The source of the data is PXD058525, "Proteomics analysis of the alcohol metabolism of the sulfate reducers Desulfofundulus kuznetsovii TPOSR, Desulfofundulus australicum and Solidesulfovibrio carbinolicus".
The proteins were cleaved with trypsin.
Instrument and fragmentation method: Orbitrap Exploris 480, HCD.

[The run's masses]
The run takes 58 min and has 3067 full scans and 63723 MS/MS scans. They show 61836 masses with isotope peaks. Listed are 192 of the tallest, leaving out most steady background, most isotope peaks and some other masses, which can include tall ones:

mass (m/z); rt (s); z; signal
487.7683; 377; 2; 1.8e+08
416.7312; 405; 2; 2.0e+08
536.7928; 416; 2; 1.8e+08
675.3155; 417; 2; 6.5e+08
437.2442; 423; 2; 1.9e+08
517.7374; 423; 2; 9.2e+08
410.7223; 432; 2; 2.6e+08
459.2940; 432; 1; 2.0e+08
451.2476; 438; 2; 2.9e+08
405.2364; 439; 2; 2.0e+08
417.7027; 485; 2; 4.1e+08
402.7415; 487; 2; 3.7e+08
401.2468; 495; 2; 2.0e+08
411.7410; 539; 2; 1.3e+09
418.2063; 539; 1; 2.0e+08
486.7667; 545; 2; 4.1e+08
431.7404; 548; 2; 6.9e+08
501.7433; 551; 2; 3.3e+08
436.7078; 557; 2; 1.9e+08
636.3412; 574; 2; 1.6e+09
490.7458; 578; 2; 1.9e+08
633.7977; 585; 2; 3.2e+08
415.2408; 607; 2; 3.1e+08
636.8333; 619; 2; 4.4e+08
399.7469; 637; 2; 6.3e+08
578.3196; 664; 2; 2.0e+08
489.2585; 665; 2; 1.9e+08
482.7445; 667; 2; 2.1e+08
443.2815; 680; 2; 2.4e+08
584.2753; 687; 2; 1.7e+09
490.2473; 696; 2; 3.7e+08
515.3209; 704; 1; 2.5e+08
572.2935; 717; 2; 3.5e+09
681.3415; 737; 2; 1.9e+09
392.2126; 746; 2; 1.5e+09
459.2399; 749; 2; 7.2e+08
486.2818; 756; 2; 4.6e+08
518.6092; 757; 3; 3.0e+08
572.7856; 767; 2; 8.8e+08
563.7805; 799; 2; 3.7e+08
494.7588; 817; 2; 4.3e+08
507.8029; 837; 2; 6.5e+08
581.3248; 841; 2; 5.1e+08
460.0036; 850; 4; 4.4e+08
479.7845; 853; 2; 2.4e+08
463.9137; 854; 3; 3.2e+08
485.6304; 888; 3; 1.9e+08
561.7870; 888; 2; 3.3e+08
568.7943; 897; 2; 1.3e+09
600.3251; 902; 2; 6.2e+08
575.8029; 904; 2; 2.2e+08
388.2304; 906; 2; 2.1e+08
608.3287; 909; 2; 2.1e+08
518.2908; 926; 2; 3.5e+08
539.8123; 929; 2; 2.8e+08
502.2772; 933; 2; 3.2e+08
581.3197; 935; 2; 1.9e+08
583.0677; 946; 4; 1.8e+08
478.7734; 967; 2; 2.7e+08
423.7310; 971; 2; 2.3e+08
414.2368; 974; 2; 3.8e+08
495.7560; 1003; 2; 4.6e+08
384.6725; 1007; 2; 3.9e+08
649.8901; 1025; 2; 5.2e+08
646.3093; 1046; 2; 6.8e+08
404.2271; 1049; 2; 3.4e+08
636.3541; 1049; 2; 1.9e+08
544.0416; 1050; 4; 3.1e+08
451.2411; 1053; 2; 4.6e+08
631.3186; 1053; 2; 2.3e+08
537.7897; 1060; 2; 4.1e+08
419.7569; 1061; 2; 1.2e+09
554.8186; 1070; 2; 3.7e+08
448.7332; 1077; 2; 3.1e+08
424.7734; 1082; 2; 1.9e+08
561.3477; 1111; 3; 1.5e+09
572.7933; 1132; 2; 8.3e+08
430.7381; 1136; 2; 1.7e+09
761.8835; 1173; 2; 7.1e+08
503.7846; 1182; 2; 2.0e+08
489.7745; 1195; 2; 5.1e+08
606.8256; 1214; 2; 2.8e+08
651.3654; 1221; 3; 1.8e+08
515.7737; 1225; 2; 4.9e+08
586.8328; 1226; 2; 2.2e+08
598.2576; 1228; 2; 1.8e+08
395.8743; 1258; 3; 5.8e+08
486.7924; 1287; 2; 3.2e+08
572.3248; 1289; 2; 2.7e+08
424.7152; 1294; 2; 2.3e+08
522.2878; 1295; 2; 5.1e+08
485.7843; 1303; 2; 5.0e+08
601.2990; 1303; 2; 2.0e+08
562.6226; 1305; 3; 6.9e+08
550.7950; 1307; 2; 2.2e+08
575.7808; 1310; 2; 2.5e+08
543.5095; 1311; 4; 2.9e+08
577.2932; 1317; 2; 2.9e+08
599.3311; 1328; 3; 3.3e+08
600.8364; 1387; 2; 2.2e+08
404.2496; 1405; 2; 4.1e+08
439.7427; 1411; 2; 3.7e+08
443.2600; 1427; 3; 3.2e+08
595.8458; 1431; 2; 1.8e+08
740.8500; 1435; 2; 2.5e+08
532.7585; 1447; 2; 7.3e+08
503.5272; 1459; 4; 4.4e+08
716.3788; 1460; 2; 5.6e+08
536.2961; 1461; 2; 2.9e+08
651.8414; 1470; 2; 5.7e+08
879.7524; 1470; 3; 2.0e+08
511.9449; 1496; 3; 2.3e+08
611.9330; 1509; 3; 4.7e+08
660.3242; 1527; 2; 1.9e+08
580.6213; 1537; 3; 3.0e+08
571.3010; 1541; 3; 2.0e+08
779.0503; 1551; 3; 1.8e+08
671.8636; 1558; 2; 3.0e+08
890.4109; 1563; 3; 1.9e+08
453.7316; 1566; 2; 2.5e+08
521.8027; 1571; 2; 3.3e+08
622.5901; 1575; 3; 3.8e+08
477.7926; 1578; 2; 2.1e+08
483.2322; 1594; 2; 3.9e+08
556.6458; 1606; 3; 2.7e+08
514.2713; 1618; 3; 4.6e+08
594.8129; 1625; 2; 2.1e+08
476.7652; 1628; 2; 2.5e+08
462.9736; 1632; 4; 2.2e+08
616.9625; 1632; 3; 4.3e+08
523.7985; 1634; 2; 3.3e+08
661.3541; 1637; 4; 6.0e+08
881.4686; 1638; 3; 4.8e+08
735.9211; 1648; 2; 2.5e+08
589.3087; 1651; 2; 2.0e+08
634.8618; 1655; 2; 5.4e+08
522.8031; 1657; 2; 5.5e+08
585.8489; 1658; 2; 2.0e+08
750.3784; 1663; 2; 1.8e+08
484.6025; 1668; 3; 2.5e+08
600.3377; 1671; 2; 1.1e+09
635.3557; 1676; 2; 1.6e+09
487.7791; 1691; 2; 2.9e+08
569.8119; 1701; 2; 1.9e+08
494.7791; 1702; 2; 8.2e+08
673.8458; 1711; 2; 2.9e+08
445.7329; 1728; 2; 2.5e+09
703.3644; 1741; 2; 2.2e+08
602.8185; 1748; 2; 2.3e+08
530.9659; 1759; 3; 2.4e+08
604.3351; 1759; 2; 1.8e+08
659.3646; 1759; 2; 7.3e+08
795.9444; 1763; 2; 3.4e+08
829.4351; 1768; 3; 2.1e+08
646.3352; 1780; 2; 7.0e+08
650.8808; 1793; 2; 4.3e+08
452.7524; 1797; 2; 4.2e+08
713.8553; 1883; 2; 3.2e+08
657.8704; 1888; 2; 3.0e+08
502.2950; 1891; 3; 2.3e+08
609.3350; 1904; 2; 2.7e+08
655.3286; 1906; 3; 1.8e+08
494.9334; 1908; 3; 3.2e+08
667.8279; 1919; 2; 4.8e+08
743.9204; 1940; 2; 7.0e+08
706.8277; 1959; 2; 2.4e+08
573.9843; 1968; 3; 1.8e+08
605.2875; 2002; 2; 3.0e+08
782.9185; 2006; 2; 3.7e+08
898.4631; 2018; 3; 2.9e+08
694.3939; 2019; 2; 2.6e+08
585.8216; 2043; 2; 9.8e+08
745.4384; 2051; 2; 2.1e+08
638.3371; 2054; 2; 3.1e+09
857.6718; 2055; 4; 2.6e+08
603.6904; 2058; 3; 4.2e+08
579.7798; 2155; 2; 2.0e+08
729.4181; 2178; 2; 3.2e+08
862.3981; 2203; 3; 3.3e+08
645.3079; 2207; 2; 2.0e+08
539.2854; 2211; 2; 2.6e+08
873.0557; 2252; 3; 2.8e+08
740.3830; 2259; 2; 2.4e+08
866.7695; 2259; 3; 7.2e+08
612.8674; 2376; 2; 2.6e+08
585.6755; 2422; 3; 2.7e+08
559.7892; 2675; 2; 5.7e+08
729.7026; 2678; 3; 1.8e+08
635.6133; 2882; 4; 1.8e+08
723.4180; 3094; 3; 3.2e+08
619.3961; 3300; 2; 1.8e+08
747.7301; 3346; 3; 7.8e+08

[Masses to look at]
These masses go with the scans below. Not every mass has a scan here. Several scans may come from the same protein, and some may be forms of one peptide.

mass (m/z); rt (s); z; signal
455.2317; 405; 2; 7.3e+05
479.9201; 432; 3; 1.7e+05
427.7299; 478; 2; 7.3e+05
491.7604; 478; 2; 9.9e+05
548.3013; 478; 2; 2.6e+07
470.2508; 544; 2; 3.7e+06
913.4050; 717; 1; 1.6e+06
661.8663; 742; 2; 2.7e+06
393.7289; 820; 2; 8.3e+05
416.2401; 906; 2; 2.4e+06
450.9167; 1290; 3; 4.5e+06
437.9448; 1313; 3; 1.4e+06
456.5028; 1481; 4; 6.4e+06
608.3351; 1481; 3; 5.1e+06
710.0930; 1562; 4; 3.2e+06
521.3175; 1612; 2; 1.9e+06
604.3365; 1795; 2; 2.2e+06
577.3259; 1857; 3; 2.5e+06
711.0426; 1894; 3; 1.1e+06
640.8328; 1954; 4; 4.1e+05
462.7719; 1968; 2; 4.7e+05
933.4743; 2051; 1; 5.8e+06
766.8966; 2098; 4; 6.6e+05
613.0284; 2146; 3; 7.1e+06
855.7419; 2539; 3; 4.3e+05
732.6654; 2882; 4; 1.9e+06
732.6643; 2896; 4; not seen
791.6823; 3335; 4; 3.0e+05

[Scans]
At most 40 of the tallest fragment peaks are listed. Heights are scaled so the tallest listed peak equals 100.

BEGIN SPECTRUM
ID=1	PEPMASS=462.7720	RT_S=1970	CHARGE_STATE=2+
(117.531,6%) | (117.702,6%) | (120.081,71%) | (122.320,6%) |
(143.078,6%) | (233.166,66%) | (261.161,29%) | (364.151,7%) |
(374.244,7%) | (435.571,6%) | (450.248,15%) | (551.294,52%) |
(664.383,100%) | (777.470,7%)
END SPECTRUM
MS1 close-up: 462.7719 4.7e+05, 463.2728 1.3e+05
Peaks accounted for: y_4 = 450.248; y_5 = 551.294; y_6 = 664.383; y_7 = 777.470; b_2 = 261.161; b_3 = 374.244; a_2 = 233.166; Imm-F = 120.081
Peptide call: FLLTAGFR, probability 99%

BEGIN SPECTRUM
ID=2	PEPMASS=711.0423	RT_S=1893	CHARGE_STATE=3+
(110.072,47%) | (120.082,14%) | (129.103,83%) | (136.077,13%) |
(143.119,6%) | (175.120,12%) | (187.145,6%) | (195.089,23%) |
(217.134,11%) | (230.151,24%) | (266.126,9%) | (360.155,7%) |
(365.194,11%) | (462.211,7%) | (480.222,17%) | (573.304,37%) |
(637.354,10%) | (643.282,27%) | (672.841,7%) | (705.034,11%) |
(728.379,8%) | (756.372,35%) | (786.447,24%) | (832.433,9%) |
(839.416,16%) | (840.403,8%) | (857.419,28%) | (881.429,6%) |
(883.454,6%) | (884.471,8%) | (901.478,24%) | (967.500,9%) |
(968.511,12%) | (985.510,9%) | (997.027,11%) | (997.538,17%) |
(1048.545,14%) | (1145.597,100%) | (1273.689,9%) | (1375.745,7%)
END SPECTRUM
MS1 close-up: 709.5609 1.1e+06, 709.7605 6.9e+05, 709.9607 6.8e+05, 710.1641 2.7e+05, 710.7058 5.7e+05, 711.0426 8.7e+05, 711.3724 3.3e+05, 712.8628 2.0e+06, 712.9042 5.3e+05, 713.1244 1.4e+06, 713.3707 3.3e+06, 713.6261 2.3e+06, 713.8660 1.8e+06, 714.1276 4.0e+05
Peaks accounted for: none made
Peptide call: unidentified

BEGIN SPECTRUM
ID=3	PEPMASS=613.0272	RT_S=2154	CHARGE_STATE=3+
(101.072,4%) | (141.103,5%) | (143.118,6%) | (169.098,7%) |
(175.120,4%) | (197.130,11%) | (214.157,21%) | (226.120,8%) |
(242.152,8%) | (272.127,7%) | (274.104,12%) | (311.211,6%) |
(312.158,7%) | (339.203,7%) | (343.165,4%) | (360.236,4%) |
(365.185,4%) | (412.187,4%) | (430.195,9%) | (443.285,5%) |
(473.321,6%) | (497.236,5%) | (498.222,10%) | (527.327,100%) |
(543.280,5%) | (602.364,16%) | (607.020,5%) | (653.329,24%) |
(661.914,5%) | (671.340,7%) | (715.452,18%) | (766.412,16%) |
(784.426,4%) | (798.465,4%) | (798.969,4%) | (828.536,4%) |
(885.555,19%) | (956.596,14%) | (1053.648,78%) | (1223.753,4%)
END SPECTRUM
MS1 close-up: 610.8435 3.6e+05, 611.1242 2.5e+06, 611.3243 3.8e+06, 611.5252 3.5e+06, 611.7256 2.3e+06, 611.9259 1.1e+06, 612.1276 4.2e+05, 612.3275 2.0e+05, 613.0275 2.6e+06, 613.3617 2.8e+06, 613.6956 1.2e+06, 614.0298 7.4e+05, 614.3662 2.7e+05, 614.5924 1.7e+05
Peaks accounted for: y_8 = 885.555; y_8²⁺ = 443.285; y_9 = 956.596; y_10 = 1053.648; y_10²⁺ = 527.327; b_8 = 784.426; b_2-H2O = 169.098; b_8-H2O = 766.412; parent-H2O³⁺ = 607.020; int. VP = 197.130; int. LAG = 242.152; Imm-Q = 101.072
Peptide call: SVLAGEQVPAVLRAVAEK, probability 60%; else something unlisted, probability 40%

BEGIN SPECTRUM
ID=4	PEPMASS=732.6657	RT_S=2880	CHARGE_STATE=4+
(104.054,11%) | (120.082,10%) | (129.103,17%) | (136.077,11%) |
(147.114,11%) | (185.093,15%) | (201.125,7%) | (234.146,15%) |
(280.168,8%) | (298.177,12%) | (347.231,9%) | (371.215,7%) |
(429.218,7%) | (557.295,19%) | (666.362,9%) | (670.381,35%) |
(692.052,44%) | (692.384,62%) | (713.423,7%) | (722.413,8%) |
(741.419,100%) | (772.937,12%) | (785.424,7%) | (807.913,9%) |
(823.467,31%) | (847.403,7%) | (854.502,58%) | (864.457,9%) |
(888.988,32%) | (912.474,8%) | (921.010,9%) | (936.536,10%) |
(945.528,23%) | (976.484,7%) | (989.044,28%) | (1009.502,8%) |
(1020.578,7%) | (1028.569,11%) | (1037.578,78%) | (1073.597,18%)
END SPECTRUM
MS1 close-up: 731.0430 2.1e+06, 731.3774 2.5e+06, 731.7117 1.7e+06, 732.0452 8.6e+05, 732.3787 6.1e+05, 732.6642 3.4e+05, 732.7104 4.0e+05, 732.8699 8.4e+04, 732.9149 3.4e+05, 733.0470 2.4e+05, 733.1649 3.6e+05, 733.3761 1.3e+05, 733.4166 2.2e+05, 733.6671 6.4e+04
Peaks accounted for: y_1 = 147.114; y_2 = 234.146; y_3 = 347.231; y_8 = 936.536; y_9 = 1073.597; y_12²⁺ = 722.413; y_13²⁺ = 772.937; y_14²⁺ = 823.467; y_15²⁺ = 888.988; y_16²⁺ = 945.528; y_17²⁺ = 989.044; y_18²⁺ = 1037.578; y_18³⁺ = 692.052; b_5 = 557.295; b_6 = 670.381; b_7 = 741.419; b_7²⁺ = 371.215; b_8 = 854.502; b_13²⁺ = 692.384; y_1-H2O = 129.103; y_18-H2O²⁺ = 1028.569; b_10-H2O = 1020.578; a_7 = 713.423; int. PS = 185.093; int. SI = 201.125; int. LPS-H2O = 280.168; int. LPS = 298.177; int. PSIM = 429.218; Imm-M = 104.054; Imm-Y = 136.077
Peptide call: KEDIALALPSIMTTLEKHEALYLLSK, probability 99%

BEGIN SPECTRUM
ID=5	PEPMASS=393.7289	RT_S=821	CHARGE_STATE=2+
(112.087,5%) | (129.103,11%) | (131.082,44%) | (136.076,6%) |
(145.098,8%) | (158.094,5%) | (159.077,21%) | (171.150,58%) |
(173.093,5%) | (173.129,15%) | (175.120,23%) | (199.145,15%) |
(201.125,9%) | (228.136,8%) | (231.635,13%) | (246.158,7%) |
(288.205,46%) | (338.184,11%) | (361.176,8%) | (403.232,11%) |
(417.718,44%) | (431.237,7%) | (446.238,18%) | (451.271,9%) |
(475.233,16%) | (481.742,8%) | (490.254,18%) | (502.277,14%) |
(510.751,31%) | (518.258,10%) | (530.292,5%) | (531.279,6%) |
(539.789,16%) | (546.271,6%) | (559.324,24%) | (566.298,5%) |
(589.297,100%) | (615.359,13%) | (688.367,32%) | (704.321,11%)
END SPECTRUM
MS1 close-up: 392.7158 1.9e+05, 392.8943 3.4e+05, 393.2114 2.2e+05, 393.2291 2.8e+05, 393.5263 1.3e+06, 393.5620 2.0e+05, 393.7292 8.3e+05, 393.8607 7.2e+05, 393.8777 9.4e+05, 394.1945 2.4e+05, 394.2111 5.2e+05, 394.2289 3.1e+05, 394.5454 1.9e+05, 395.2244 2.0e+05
Peaks accounted for: y_1 = 175.120; y_2 = 246.158; y_4 = 446.238; y_5 = 559.324; b_3 = 228.136; y_1-NH3 = 158.094; Imm-R-NH3 = 112.087
Peptide call: AGVLAEAR, probability 90%

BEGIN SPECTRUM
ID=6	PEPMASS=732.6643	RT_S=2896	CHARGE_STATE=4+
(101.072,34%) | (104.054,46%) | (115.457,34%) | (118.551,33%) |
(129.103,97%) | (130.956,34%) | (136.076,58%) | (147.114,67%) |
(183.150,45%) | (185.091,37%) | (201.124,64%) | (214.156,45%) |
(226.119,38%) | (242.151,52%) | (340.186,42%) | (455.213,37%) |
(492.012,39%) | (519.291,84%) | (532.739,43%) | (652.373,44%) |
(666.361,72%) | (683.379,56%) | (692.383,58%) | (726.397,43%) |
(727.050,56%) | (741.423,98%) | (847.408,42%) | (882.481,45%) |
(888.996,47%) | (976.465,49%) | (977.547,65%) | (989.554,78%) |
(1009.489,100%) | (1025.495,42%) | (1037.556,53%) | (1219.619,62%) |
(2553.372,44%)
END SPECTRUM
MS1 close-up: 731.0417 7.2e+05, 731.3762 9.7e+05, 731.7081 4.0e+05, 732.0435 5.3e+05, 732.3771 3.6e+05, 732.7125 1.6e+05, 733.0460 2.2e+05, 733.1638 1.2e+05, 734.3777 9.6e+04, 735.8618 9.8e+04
Same precursor as scan 4 and at about the same time. Recurring here: that scan's b_7, b_13²⁺, y_1, y_15²⁺ and y_18²⁺.
Peaks accounted for: y_1 = 147.114; y_15²⁺ = 888.996; y_18²⁺ = 1037.556; b_7 = 741.423; b_13²⁺ = 692.383; y_1-H2O = 129.103; b_6-H2O = 652.373; b_13-H2O²⁺ = 683.379; Imm-M = 104.054; Imm-Y = 136.076
Peptide call: KEDIALALPSIMTTLEKHEALYLLSK, probability 60%; else something unlisted, probability 40%

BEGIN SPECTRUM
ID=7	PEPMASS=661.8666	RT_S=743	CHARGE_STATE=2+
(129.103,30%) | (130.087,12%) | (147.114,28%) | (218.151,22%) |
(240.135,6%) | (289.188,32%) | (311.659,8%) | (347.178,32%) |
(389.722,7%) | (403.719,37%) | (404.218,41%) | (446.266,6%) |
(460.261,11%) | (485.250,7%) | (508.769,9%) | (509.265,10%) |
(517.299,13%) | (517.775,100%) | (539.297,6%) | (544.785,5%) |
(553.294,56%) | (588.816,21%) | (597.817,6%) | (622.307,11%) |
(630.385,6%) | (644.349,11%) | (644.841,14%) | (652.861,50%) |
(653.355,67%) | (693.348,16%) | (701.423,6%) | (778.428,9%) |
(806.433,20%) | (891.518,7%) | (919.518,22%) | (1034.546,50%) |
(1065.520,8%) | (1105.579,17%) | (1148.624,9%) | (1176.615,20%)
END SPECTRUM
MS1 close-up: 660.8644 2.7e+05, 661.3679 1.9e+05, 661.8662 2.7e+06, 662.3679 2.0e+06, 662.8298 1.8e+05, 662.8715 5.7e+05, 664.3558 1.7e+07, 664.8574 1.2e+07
Peaks accounted for: y_1 = 147.114; y_2 = 218.151; y_3 = 289.188; y_4 = 404.218; y_5 = 517.299; y_6 = 630.385; y_7 = 701.423; b_4 = 485.250; b_5 = 622.307; b_6 = 693.348; b_6²⁺ = 347.178; b_7 = 806.433; b_7²⁺ = 403.719; b_8 = 919.518; b_8²⁺ = 460.261; b_9 = 1034.546; b_9²⁺ = 517.775; b_10 = 1105.579; b_10²⁺ = 553.294; b_11 = 1176.615; b_11²⁺ = 588.816; y_1-H2O = 129.103; y_1-NH3 = 130.087; b_9-H2O²⁺ = 508.769; b_9-NH3²⁺ = 509.265; b_10-NH3²⁺ = 544.785; a_8 = 891.518; a_11 = 1148.624; parent-H2O²⁺ = 652.861; parent-NH3²⁺ = 653.355
Peptide call: QRAEHALIDAAK, probability 95%

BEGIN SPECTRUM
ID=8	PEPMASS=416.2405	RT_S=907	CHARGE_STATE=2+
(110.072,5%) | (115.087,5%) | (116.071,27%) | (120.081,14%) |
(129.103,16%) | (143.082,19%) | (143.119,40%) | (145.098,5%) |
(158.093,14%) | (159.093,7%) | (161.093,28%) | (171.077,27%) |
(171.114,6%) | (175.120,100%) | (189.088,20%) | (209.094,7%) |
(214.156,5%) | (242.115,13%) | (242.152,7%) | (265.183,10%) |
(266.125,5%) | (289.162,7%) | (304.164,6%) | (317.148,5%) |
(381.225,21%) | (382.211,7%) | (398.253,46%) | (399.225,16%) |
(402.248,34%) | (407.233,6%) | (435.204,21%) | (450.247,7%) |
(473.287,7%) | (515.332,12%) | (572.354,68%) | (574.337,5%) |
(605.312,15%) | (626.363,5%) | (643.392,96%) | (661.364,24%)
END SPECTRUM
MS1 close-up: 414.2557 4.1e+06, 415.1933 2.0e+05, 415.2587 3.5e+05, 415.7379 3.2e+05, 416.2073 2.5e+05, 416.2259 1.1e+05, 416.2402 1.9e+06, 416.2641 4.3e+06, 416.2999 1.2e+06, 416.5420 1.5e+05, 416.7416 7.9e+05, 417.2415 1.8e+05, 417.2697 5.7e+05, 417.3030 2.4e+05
Peaks accounted for: y_1 = 175.120; y_2 = 289.162; y_3 = 402.248; y_4 = 515.332; y_5 = 572.354; y_6 = 643.392; b_2 = 189.088; b_4 = 317.148; y_1-NH3 = 158.093; y_6-NH3 = 626.363; b_2-H2O = 171.077; b_3-H2O = 242.115; a_2 = 161.093; parent-H2O²⁺ = 407.233; int. GI-CO = 143.119; int. GI = 171.114; int. AGI = 242.152
Peptide call: STAGILNR, probability 98%

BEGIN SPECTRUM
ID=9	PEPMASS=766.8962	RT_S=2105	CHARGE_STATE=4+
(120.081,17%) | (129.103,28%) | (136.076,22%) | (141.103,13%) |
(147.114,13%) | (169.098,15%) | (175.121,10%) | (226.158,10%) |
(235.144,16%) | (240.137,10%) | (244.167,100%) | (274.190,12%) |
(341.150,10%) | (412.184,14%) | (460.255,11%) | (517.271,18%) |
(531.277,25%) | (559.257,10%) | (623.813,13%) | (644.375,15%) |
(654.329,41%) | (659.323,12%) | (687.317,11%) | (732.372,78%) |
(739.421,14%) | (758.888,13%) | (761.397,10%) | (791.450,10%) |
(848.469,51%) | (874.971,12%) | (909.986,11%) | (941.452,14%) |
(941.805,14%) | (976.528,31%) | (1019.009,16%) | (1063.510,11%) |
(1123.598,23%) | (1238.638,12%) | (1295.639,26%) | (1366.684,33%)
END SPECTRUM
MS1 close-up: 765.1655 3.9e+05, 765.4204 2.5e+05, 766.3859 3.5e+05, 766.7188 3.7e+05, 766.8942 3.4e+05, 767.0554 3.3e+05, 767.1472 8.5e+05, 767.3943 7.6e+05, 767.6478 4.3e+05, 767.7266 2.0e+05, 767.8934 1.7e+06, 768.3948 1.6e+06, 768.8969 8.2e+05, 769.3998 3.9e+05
Peaks accounted for: none made
Peptide call: no reliable match
Part of the spectrum fits: APAGDFQGFLAGEVR (2+, m/z 767.89): b_2 = 169.098; y_1 = 175.121; y_2 = 274.190; b_5 = 412.184; y_4 = 460.255; y_6 = 644.375; y_9 = 976.528; y_12 = 1295.639

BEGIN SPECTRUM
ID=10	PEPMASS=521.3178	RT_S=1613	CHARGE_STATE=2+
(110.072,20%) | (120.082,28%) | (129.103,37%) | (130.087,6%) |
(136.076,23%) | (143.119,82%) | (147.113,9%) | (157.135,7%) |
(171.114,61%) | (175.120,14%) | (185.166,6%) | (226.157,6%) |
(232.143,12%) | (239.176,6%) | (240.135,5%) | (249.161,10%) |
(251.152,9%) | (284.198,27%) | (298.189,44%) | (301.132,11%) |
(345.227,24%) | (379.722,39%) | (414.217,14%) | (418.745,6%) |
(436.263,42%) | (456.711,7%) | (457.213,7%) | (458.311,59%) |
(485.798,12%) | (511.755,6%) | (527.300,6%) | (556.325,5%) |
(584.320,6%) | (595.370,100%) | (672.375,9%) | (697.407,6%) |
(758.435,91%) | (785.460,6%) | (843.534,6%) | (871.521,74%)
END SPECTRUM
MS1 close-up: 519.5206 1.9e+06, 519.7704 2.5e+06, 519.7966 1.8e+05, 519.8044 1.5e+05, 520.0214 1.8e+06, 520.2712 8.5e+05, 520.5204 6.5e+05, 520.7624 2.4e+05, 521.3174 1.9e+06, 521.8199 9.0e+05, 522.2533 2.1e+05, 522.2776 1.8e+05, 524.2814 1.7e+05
Peaks accounted for: y_1 = 175.120; y_2 = 232.143; y_3 = 345.227; y_4 = 458.311; y_5 = 595.370; y_5²⁺ = 298.189; y_6 = 758.435; y_6²⁺ = 379.722; y_7 = 871.521; y_7²⁺ = 436.263; y_8²⁺ = 485.798; b_2 = 171.114; b_3 = 284.198; b_5 = 584.320; b_6 = 697.407; a_2 = 143.119; a_5 = 556.325; int. HL = 251.152; int. YH = 301.132; int. LYH = 414.217; int. LYHL = 527.300; Imm-H = 110.072; Imm-Y = 136.076
Peptide call: AVLYHLLGR, probability 99%

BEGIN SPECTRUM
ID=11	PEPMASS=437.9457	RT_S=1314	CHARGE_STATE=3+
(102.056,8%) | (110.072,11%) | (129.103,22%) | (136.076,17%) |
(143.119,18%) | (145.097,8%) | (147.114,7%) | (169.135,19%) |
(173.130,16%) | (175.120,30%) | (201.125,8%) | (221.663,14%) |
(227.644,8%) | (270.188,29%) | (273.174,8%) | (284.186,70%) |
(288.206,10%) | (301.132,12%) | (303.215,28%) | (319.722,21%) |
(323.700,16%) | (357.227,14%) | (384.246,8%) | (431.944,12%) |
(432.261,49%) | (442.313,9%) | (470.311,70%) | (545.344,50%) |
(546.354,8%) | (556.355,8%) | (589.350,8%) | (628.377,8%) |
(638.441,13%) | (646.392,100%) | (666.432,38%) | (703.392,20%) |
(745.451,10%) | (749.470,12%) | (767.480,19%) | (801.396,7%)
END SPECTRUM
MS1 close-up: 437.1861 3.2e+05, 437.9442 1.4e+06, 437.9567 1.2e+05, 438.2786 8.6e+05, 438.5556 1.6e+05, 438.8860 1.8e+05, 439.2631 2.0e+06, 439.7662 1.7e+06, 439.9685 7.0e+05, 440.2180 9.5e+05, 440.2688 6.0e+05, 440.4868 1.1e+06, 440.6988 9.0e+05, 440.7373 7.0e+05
Peaks accounted for: y_1 = 175.120; y_2 = 303.215; y_3 = 432.261; y_4 = 545.344; y_4²⁺ = 273.174; y_5 = 646.392; y_5²⁺ = 323.700; y_9²⁺ = 556.355; b_2 = 201.125; b_3 = 357.227; b_4 = 470.311; b_5²⁺ = 284.186; b_6 = 666.432; b_7 = 767.480; b_7²⁺ = 384.246; y_5-H2O = 628.377; b_7-H2O = 749.470; a_2 = 173.130; a_4 = 442.313; a_6 = 638.441; parent-H2O³⁺ = 431.944; Imm-E = 102.056
Peptide call: SLRLPVTLEKR, probability 99%

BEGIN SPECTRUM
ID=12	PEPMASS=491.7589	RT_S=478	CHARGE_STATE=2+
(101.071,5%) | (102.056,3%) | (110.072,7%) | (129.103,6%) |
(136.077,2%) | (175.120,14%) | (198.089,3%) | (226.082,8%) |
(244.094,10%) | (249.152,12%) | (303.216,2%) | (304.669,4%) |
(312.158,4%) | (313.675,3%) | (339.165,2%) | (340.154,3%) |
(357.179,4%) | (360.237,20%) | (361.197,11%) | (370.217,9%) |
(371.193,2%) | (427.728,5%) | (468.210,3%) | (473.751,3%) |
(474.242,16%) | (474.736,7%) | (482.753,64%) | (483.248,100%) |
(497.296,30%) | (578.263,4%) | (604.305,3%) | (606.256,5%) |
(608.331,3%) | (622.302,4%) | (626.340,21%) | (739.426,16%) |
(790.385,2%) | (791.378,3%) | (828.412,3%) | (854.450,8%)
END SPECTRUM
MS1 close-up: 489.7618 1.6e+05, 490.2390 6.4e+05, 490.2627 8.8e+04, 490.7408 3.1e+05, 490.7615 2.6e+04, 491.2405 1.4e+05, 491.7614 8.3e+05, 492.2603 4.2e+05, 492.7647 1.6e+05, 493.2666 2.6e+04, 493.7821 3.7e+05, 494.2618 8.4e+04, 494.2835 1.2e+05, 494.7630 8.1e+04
Peaks accounted for: y_1 = 175.120; y_2 = 303.216; y_3 = 360.237; y_4 = 497.296; y_4²⁺ = 249.152; y_5 = 626.340; y_5²⁺ = 313.675; y_6 = 739.426; y_6²⁺ = 370.217; y_7 = 854.450; y_7²⁺ = 427.728; b_2 = 244.094; b_3 = 357.179; y_5-H2O = 608.331; y_5-H2O²⁺ = 304.669; b_2-H2O = 226.082; b_3-H2O = 339.165; b_3-NH3 = 340.154; b_4-H2O = 468.210; b_5-NH3 = 606.256; b_7-H2O = 790.385; b_7-NH3 = 791.378; a_1 = 101.071; parent-H2O²⁺ = 482.753; parent-NH3²⁺ = 483.248; Imm-E = 102.056; Imm-H = 110.072
Peptide call: QDIEHGKR, probability 99%

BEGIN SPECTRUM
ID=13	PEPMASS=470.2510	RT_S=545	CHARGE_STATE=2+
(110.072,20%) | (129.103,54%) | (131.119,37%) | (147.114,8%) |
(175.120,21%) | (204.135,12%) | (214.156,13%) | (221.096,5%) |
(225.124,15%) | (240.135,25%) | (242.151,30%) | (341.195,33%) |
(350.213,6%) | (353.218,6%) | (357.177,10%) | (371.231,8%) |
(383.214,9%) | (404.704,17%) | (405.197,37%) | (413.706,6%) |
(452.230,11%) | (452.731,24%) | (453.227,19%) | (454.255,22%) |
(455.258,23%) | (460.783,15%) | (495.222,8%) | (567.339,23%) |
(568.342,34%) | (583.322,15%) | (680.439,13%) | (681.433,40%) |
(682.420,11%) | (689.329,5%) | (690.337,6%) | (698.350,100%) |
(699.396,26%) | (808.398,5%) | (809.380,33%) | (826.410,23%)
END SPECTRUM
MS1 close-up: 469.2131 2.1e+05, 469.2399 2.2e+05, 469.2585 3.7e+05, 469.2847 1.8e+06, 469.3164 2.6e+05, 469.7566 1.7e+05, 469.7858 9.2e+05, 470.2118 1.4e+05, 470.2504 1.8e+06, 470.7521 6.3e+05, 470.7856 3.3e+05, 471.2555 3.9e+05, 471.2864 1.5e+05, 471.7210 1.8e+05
Peaks accounted for: y_1 = 147.114; y_2 = 204.135; y_3 = 341.195; y_5 = 583.322; y_6 = 698.350; y_7 = 826.410; y_7²⁺ = 413.706; b_2 = 242.151; b_3 = 357.177; y_1-H2O = 129.103; y_4-H2O = 452.230; y_7-H2O = 808.398; y_7-NH3 = 809.380; y_7-H2O²⁺ = 404.704; y_7-NH3²⁺ = 405.197; b_2-NH3 = 225.124; a_2 = 214.156; int. DIEH = 495.222; Imm-H = 110.072
Peptide call: LQDIEHGK, probability 99%

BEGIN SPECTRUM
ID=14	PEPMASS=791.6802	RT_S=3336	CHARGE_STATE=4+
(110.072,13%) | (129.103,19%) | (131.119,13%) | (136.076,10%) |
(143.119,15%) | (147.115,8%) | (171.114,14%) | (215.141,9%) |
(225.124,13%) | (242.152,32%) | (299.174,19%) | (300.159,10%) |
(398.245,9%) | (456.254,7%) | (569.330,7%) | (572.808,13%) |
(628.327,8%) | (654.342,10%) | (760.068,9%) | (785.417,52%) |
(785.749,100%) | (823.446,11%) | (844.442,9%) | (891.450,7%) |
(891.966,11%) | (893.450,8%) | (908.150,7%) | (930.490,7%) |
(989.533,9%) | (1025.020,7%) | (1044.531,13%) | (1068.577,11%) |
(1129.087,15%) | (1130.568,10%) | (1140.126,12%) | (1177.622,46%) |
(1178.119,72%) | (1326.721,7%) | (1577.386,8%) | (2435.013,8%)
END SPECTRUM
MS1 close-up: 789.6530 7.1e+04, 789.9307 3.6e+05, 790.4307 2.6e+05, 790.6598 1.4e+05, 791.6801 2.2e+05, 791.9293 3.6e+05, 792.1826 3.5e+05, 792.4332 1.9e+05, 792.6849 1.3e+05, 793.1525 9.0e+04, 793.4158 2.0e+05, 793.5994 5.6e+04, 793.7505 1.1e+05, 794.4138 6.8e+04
Peaks accounted for: y_1 = 147.115; y_8 = 844.442; y_15²⁺ = 785.417; y_17²⁺ = 891.450; y_22²⁺ = 1129.087; y_23²⁺ = 1177.622; b_2 = 242.152; b_3 = 299.174; b_4 = 398.245; y_1-H2O = 129.103; b_2-NH3 = 225.124; int. GIE = 300.159; Imm-H = 110.072; y_23²⁺+i = 1178.119
Peptide call: LQGVGIELPPLAGHPDDILELAAHFAAEAAK, probability 90%

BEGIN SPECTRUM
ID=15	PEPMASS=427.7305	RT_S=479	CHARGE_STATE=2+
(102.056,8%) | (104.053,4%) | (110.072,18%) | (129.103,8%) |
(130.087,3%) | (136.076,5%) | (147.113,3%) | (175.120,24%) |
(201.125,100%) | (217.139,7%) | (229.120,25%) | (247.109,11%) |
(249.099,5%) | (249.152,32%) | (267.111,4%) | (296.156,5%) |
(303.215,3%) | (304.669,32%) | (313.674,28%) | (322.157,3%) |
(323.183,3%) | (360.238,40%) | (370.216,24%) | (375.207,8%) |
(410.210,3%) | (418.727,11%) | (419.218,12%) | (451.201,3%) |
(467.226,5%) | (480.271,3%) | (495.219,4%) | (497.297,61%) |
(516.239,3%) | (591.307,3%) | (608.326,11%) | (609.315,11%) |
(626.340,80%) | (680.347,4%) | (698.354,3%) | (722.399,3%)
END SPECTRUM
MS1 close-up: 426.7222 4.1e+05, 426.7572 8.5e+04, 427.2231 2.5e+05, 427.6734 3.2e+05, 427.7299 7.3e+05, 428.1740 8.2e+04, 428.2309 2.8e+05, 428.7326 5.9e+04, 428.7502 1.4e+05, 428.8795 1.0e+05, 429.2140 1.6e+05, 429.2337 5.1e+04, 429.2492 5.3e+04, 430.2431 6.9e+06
Compared with scan 12, this peptide measures about 128.06 Da lighter. The two peak together, so the shorter may have broken off the longer in the ion source. Shared peaks include scan 12's y_1, y_2, y_3, y_4, y_4²⁺, y_5, y_5²⁺ and y_6²⁺. Moved by the same mass: scan 12's b_3 to 229.120 (b_2 here).
Peaks accounted for: y_1 = 175.120; y_2 = 303.215; y_3 = 360.238; y_4 = 497.297; y_4²⁺ = 249.152; y_5 = 626.340; y_5²⁺ = 313.674; y_6²⁺ = 370.216; b_2 = 229.120; b_4 = 495.219; y_4-NH3 = 480.271; y_5-H2O = 608.326; y_5-NH3 = 609.315; y_5-H2O²⁺ = 304.669; y_6-NH3 = 722.399; a_2 = 201.125; a_4 = 467.226; parent-H2O²⁺ = 418.727; parent-NH3²⁺ = 419.218; int. EH-H2O = 249.099; int. EH = 267.111; int. HGK = 323.183; Imm-E = 102.056; Imm-H = 110.072
Peptide call: DIEHGKR, probability 99%

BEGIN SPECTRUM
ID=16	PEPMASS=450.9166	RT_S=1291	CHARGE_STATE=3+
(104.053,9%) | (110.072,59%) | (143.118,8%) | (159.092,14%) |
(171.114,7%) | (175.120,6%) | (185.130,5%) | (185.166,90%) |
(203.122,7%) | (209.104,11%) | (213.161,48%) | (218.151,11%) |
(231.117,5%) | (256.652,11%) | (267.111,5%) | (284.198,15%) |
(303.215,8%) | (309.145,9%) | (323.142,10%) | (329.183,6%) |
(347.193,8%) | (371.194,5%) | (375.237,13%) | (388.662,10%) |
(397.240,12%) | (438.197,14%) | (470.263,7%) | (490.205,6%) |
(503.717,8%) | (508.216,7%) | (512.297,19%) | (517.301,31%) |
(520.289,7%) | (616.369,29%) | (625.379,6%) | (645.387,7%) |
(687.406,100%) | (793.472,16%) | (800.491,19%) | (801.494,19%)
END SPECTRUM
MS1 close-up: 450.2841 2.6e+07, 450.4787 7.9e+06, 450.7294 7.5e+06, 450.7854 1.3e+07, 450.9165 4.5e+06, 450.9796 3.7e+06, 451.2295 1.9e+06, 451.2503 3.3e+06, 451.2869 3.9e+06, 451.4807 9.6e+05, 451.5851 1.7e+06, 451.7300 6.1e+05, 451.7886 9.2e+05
Peaks accounted for: y_1 = 175.120; y_2 = 303.215; b_2 = 209.104; b_5 = 520.289; Imm-H = 110.072; Imm-W = 159.092
Peptide call: HAPTLWNLDKR, probability 90%
Probable second peptide in the scan: VLAVGLEAK (2+, m/z 450.28): b_2 = 213.161; y_2 = 218.151; b_3 = 284.198; y_3 = 347.193; y_5 = 517.301; y_6 = 616.369; y_7 = 687.406; y_8 = 800.491

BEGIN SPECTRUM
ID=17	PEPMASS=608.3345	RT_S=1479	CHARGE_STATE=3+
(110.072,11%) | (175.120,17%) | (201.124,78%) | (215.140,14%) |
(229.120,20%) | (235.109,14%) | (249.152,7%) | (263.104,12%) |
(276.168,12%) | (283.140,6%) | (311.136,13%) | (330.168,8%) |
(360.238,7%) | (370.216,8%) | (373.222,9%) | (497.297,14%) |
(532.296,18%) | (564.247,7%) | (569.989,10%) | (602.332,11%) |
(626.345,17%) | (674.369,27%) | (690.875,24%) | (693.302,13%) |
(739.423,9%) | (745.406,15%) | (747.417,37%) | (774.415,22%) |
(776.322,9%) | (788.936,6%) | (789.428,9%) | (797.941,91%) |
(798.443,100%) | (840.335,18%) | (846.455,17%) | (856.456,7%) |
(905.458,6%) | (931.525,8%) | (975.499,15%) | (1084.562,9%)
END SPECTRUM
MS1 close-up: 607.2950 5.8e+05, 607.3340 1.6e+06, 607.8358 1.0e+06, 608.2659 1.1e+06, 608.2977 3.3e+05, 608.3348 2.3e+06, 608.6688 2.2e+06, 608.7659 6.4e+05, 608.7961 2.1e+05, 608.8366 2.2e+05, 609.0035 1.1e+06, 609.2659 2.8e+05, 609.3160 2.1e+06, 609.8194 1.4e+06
Against scan 12, this peptide measures about 840.48 Da heavier. Recurring here: scan 12's y_1, y_3, y_4, y_4²⁺, y_5, y_6 and y_6²⁺. Shifted by that mass: scan 12's b_2 to 1084.562 (b_9 here).
Peaks accounted for: y_1 = 175.120; y_3 = 360.238; y_4 = 497.297; y_4²⁺ = 249.152; y_5 = 626.345; y_6 = 739.423; y_6²⁺ = 370.216; y_11²⁺ = 690.875; y_12²⁺ = 747.417; y_13²⁺ = 797.941; y_13³⁺ = 532.296; y_14³⁺ = 569.989; b_2 = 229.120; b_3 = 330.168; b_9 = 1084.562; y_13-H2O²⁺ = 788.936; y_13-NH3²⁺ = 789.428; a_2 = 201.124; parent-H2O³⁺ = 602.332; int. LT = 215.140; Imm-H = 110.072; y_13²⁺+i = 798.443
Peptide call: DLTIERLQDIEHGKR, probability 99%
Probable second peptide in the scan: ELETAGMLPTR (2+, m/z 609.32): y_2 = 276.168; y_3 = 373.222; y_6 = 674.369; y_7 = 745.406; y_8 = 846.455; y_9 = 975.499

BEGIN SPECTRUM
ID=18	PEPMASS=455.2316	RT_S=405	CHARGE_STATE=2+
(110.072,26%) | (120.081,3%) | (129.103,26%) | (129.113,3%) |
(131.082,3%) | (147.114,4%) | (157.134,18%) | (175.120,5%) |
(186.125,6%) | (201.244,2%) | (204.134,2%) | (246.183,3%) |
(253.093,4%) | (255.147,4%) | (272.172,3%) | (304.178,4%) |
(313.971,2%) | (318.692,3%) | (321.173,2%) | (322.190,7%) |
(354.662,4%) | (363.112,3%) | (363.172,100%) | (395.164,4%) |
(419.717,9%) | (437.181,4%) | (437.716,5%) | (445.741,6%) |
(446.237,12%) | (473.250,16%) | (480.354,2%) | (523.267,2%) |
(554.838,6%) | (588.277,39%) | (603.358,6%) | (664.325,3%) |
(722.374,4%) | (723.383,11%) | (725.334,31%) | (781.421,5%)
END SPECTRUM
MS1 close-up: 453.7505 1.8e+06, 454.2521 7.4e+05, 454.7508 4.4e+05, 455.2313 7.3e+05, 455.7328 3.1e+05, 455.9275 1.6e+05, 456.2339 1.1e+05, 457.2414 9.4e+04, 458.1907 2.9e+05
Peaks accounted for: y_1 = 175.120; y_2 = 272.172; y_4 = 473.250; y_5 = 588.277; y_6 = 725.334; y_6²⁺ = 363.172; y_7²⁺ = 419.717; b_3 = 322.190; y_2-NH3 = 255.147; y_6-NH3²⁺ = 354.662; b_3-H2O = 304.178; a_2 = 157.134; int. HD = 253.093; Imm-H = 110.072; Imm-R = 129.113
Peptide call: AIHDNSPR, probability 95%

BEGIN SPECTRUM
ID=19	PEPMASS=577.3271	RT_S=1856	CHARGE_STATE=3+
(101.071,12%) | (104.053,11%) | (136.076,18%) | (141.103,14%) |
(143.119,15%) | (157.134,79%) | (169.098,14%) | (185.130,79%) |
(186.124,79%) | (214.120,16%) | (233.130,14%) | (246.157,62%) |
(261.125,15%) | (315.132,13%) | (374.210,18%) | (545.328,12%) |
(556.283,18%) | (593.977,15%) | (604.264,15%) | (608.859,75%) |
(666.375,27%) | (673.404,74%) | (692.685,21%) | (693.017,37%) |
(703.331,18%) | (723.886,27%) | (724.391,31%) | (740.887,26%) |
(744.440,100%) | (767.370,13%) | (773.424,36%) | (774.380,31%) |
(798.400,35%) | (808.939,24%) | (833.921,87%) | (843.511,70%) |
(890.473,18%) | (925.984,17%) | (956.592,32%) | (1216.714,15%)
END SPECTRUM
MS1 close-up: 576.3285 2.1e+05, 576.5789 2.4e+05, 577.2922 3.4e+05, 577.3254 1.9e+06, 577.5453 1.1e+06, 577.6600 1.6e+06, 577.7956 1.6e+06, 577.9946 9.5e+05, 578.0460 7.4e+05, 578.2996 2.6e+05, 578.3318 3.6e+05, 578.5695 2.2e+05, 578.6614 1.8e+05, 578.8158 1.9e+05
Peaks accounted for: y_6 = 673.404; y_7 = 744.440; y_8 = 843.511; y_9 = 956.592; y_11 = 1216.714; y_11²⁺ = 608.859; y_12²⁺ = 666.375; y_13²⁺ = 723.886; y_14²⁺ = 773.424; y_15²⁺ = 808.939; b_2 = 185.130; a_2 = 157.134; int. PY-CO = 233.130; int. PY = 261.125; int. PYL = 374.210; Imm-Y = 136.076; y_13²⁺+i = 724.391
Peptide call: LAVDDPYLVAGAIERK, probability 99%

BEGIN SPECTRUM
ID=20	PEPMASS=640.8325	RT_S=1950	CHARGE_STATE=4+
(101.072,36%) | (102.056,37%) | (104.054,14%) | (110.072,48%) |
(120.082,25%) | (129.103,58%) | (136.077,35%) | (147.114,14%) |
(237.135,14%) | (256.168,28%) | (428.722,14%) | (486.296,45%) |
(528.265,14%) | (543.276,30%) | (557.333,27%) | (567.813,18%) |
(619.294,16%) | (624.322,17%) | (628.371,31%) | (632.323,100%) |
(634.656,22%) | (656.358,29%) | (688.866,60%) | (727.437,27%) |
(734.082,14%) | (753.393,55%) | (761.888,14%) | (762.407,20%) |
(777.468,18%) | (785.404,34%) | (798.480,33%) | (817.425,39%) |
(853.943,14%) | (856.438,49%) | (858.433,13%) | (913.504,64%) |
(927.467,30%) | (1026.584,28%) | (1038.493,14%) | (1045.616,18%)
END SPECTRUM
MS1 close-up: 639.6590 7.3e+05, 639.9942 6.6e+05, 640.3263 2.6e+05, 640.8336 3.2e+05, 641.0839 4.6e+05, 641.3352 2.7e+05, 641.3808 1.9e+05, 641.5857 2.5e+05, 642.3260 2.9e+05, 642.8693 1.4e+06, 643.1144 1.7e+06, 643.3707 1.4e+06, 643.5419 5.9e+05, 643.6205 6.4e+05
Peaks accounted for: y_1 = 147.114; y_4 = 543.276; y_5 = 656.358; y_6 = 785.404; y_7 = 856.438; y_7²⁺ = 428.722; y_8 = 927.467; y_9²⁺ = 528.265; b_7 = 777.468; b_10²⁺ = 567.813; b_11²⁺ = 632.323; b_12²⁺ = 688.866; b_13²⁺ = 753.393; b_14²⁺ = 817.425; y_1-H2O = 129.103; y_9-NH3 = 1038.493; int. VH = 237.135; Imm-Q = 101.072; Imm-E = 102.056; Imm-M = 104.054; Imm-H = 110.072
Peptide call: KDIIAVHPEMEIEQAAEIMHQK, probability 99%

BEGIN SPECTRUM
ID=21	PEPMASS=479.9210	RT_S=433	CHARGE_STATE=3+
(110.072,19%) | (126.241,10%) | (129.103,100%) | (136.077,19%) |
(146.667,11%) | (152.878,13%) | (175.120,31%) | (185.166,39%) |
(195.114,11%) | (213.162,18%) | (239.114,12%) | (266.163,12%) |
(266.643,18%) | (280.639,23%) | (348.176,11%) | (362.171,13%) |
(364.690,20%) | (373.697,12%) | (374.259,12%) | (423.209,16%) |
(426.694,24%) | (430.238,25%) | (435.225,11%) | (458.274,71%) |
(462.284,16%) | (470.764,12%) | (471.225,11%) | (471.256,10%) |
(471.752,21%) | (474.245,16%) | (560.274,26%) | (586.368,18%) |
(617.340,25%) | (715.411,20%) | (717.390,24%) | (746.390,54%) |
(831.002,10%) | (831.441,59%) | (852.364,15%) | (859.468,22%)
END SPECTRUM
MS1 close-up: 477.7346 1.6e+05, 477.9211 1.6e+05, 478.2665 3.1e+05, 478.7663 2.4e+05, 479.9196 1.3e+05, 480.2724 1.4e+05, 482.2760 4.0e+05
Peaks accounted for: y_1 = 175.120; y_4 = 458.274; y_5 = 586.368; y_6 = 715.411; b_3 = 423.209; b_4 = 560.274; b_4²⁺ = 280.639; b_5²⁺ = 362.171; b_6²⁺ = 426.694; parent-NH3³⁺ = 474.245; Imm-H = 110.072; Imm-Y = 136.077
Peptide call: RHEHYEKPSVR, probability 99%

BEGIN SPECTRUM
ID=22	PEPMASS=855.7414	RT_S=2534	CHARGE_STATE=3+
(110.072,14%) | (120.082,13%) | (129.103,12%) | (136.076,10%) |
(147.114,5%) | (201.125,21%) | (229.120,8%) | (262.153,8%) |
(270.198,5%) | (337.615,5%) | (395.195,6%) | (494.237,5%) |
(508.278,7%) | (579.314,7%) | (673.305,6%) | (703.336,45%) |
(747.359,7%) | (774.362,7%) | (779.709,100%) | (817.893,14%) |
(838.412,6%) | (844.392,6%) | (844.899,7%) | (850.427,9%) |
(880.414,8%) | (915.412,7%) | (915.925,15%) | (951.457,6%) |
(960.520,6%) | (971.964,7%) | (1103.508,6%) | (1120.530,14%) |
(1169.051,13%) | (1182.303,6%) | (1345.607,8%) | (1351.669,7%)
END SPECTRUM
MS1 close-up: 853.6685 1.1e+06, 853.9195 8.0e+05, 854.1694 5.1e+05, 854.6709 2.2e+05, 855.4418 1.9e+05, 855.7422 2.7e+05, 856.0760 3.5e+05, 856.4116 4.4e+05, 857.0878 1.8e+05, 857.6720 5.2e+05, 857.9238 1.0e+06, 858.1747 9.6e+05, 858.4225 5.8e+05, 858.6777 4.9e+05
Peaks accounted for: y_2 = 262.153; y_7 = 703.336; y_9²⁺ = 494.237; y_12 = 1345.607; y_12²⁺ = 673.305; y_16²⁺ = 844.392; y_18²⁺ = 915.412; y_19²⁺ = 971.964; y_22²⁺ = 1120.530; y_22³⁺ = 747.359; y_23²⁺ = 1169.051; y_23³⁺ = 779.709; b_2 = 229.120; a_2 = 201.125; int. PPEA = 395.195; int. PPEAI = 508.278; int. PPEAIA = 579.314; Imm-H = 110.072; Imm-F = 120.082; y_16²⁺+i = 844.899
Peptide call: DIPPEAIAAAEAAGWDFHPTGGESR, probability 90%

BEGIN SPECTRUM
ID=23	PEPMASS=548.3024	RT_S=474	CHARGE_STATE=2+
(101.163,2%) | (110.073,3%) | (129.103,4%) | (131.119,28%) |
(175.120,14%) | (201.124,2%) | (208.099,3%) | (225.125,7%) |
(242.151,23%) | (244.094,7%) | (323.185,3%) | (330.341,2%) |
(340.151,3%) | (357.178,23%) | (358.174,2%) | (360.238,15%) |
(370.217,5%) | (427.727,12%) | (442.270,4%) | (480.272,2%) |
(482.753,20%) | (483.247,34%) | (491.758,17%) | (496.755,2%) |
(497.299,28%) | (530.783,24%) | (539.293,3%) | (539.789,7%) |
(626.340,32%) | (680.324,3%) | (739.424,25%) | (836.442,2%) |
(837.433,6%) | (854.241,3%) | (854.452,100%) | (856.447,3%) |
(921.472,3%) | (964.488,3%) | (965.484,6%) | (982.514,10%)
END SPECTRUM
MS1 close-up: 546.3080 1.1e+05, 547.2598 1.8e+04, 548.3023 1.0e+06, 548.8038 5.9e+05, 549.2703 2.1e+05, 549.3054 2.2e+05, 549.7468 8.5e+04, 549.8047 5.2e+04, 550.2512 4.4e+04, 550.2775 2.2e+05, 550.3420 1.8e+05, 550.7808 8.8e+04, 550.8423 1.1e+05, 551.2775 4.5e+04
Compared with scan 12, this peptide measures about 113.09 Da heavier. The two peak together, so the shorter may have broken off the longer in the ion source. Shared peaks include scan 12's y_1, y_3, y_4, y_5, y_6, y_6²⁺, y_7 and y_7²⁺. Shifted by that mass: that scan's b_2 to 357.178 (b_3 here).
Peaks accounted for: y_1 = 175.120; y_3 = 360.238; y_4 = 497.299; y_5 = 626.340; y_6 = 739.424; y_6²⁺ = 370.217; y_7 = 854.452; y_7²⁺ = 427.727; y_8 = 982.514; y_8²⁺ = 491.758; b_2 = 242.151; b_3 = 357.178; b_8 = 921.472; y_4-NH3 = 480.272; y_7-H2O = 836.442; y_7-NH3 = 837.433; y_8-H2O = 964.488; y_8-NH3 = 965.484; y_8-H2O²⁺ = 482.753; y_8-NH3²⁺ = 483.247; b_2-NH3 = 225.125; b_3-NH3 = 340.151; parent-H2O²⁺ = 539.293; parent-NH3²⁺ = 539.789; int. QD = 244.094; int. HGK = 323.185; Imm-H = 110.073
Peptide call: LQDIEHGKR, probability 99%

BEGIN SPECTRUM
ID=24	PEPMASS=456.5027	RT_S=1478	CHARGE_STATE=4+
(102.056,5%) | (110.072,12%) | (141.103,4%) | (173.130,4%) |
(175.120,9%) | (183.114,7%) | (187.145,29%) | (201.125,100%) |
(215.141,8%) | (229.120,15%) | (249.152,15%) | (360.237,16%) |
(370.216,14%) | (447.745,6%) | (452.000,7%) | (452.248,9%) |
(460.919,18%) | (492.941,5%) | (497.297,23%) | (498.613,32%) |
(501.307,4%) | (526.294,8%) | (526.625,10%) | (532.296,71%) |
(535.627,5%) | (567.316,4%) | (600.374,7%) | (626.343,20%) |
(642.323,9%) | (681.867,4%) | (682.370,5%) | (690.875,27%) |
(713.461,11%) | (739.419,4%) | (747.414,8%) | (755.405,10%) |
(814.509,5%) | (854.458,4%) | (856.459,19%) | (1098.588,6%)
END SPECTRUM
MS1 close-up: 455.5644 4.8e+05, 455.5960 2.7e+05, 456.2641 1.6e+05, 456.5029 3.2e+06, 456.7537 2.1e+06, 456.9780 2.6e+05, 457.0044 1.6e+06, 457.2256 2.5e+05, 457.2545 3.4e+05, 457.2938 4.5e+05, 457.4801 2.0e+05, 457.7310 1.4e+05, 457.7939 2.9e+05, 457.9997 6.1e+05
The same neutral mass as scan 17, at another charge and at about the same time. The peaks in common include scan 17's y_4, y_4²⁺, y_5, y_6, y_6²⁺, y_11²⁺, y_12²⁺ and y_13³⁺.
Peaks accounted for: y_1 = 175.120; y_3 = 360.237; y_4 = 497.297; y_4²⁺ = 249.152; y_5 = 626.343; y_6 = 739.419; y_6²⁺ = 370.216; y_7 = 854.458; y_11²⁺ = 690.875; y_11³⁺ = 460.919; y_12²⁺ = 747.414; y_12³⁺ = 498.613; y_13³⁺ = 532.296; b_2 = 229.120; y_11-H2O²⁺ = 681.867; a_2 = 201.125; parent-H2O⁴⁺ = 452.000; parent-NH3⁴⁺ = 452.248; int. LT-CO = 187.145; int. LT = 215.141; Imm-E = 102.056; Imm-H = 110.072; y_11-H2O²⁺+i = 682.370
Peptide call: DLTIERLQDIEHGKR, probability 99%
Probable second peptide in the scan: VTLVSGLPK (2+, m/z 457.29): y_5 = 501.307; y_6 = 600.374; y_7 = 713.461; y_8 = 814.509

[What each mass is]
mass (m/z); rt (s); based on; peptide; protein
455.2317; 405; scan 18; AIHDNSPR; Fis family transcriptional regulator (A0A4V0YR81)
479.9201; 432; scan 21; RHEHYEKPSVR; rpsU
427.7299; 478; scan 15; DIEHGKR; [FeFe] hydrogenase H-cluster radical SAM maturase HydG (A0A4P6HZ97)
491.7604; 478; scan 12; QDIEHGKR; [FeFe] hydrogenase H-cluster radical SAM maturase HydG (A0A4P6HZ97)
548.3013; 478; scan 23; LQDIEHGKR; [FeFe] hydrogenase H-cluster radical SAM maturase HydG (A0A4P6HZ97)
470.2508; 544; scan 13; LQDIEHGK; [FeFe] hydrogenase H-cluster radical SAM maturase HydG (A0A4P6HZ97)
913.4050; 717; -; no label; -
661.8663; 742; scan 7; QRAEHALIDAAK; Histidine phosphatase family protein (A0A4P6HHQ6)
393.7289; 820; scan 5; AGVLAEAR; rpsU
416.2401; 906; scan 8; STAGILNR; Histidine phosphatase family protein (A0A4P6HHQ6)
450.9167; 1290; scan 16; HAPTLWNLDKR; Histidine phosphatase family protein (A0A4P6HHQ6)
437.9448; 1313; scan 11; SLRLPVTLEKR; Histidine phosphatase family protein (A0A4P6HHQ6)
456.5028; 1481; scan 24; DLTIERLQDIEHGKR; [FeFe] hydrogenase H-cluster radical SAM maturase HydG (A0A4P6HZ97)
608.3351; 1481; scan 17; DLTIERLQDIEHGKR; [FeFe] hydrogenase H-cluster radical SAM maturase HydG (A0A4P6HZ97)
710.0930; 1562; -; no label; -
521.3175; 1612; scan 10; AVLYHLLGR; Histidine phosphatase family protein (A0A4P6HHQ6)
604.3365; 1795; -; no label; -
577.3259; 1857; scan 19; LAVDDPYLVAGAIERK; Acetoin utilization protein (A0A4P6I3Y7)
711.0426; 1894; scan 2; no label; -
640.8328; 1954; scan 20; KDIIAVHPEMEIEQAAEIMHQK; Acetoin utilization protein (A0A4P6I3Y7)
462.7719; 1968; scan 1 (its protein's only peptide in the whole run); FLLTAGFR; CoA-binding protein (A0A4P6HKB0) (rests on one peptide)
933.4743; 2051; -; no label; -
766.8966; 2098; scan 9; no label; -
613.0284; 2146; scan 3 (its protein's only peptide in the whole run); SVLAGEQVPAVLRAVAEK (uncertain); gltX, if the peptide is right (rests on one peptide)
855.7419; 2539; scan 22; DIPPEAIAAAEAAGWDFHPTGGESR; Histidine phosphatase family protein (A0A4P6HHQ6)
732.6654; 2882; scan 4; KEDIALALPSIMTTLEKHEALYLLSK; Acetoin utilization protein (A0A4P6I3Y7)
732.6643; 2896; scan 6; KEDIALALPSIMTTLEKHEALYLLSK (uncertain); Acetoin utilization protein (A0A4P6I3Y7), if the peptide is right
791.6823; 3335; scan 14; LQGVGIELPPLAGHPDDILELAAHFAAEAAK; Fis family transcriptional regulator (A0A4V0YR81)

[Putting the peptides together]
- Scans 4, 19 and 20: 3 peptides of Acetoin utilization protein (C3Y92_15945, A0A4P6I3Y7, Solidesulfovibrio carbinolicus). These scans cover residues 50-75, 84-105 and 188-203 of its 219 residues. Scan 6 may belong here too.
- Scans 5 and 21: 2 peptides of Small ribosomal subunit protein bS21 (rpsU, A0A1M4T0S8, Desulfofundulus australicus). These scans cover residues 26-44 of its 58 residues.
- Scans 7, 8, 10, 11, 16 and 22: 6 peptides of Histidine phosphatase family protein (C3Y92_04535, A0A4P6HHQ6, Solidesulfovibrio carbinolicus). These scans cover residues 11-21, 63-81, 97-121, 126-137 and 155-163 of its 200 residues.
- Scans 12, 13, 15, 17, 23 and 24: 5 peptides of [FeFe] hydrogenase H-cluster radical SAM maturase HydG (C3Y92_05405, A0A4P6HZ97, Solidesulfovibrio carbinolicus). These scans cover residues 460-474 of its 478 residues.
- Scans 14 and 18: 2 peptides of Fis family transcriptional regulator (C3Y92_17240, A0A4V0YR81, Solidesulfovibrio carbinolicus). These scans cover residues 175-182 and 296-326 of its 468 residues.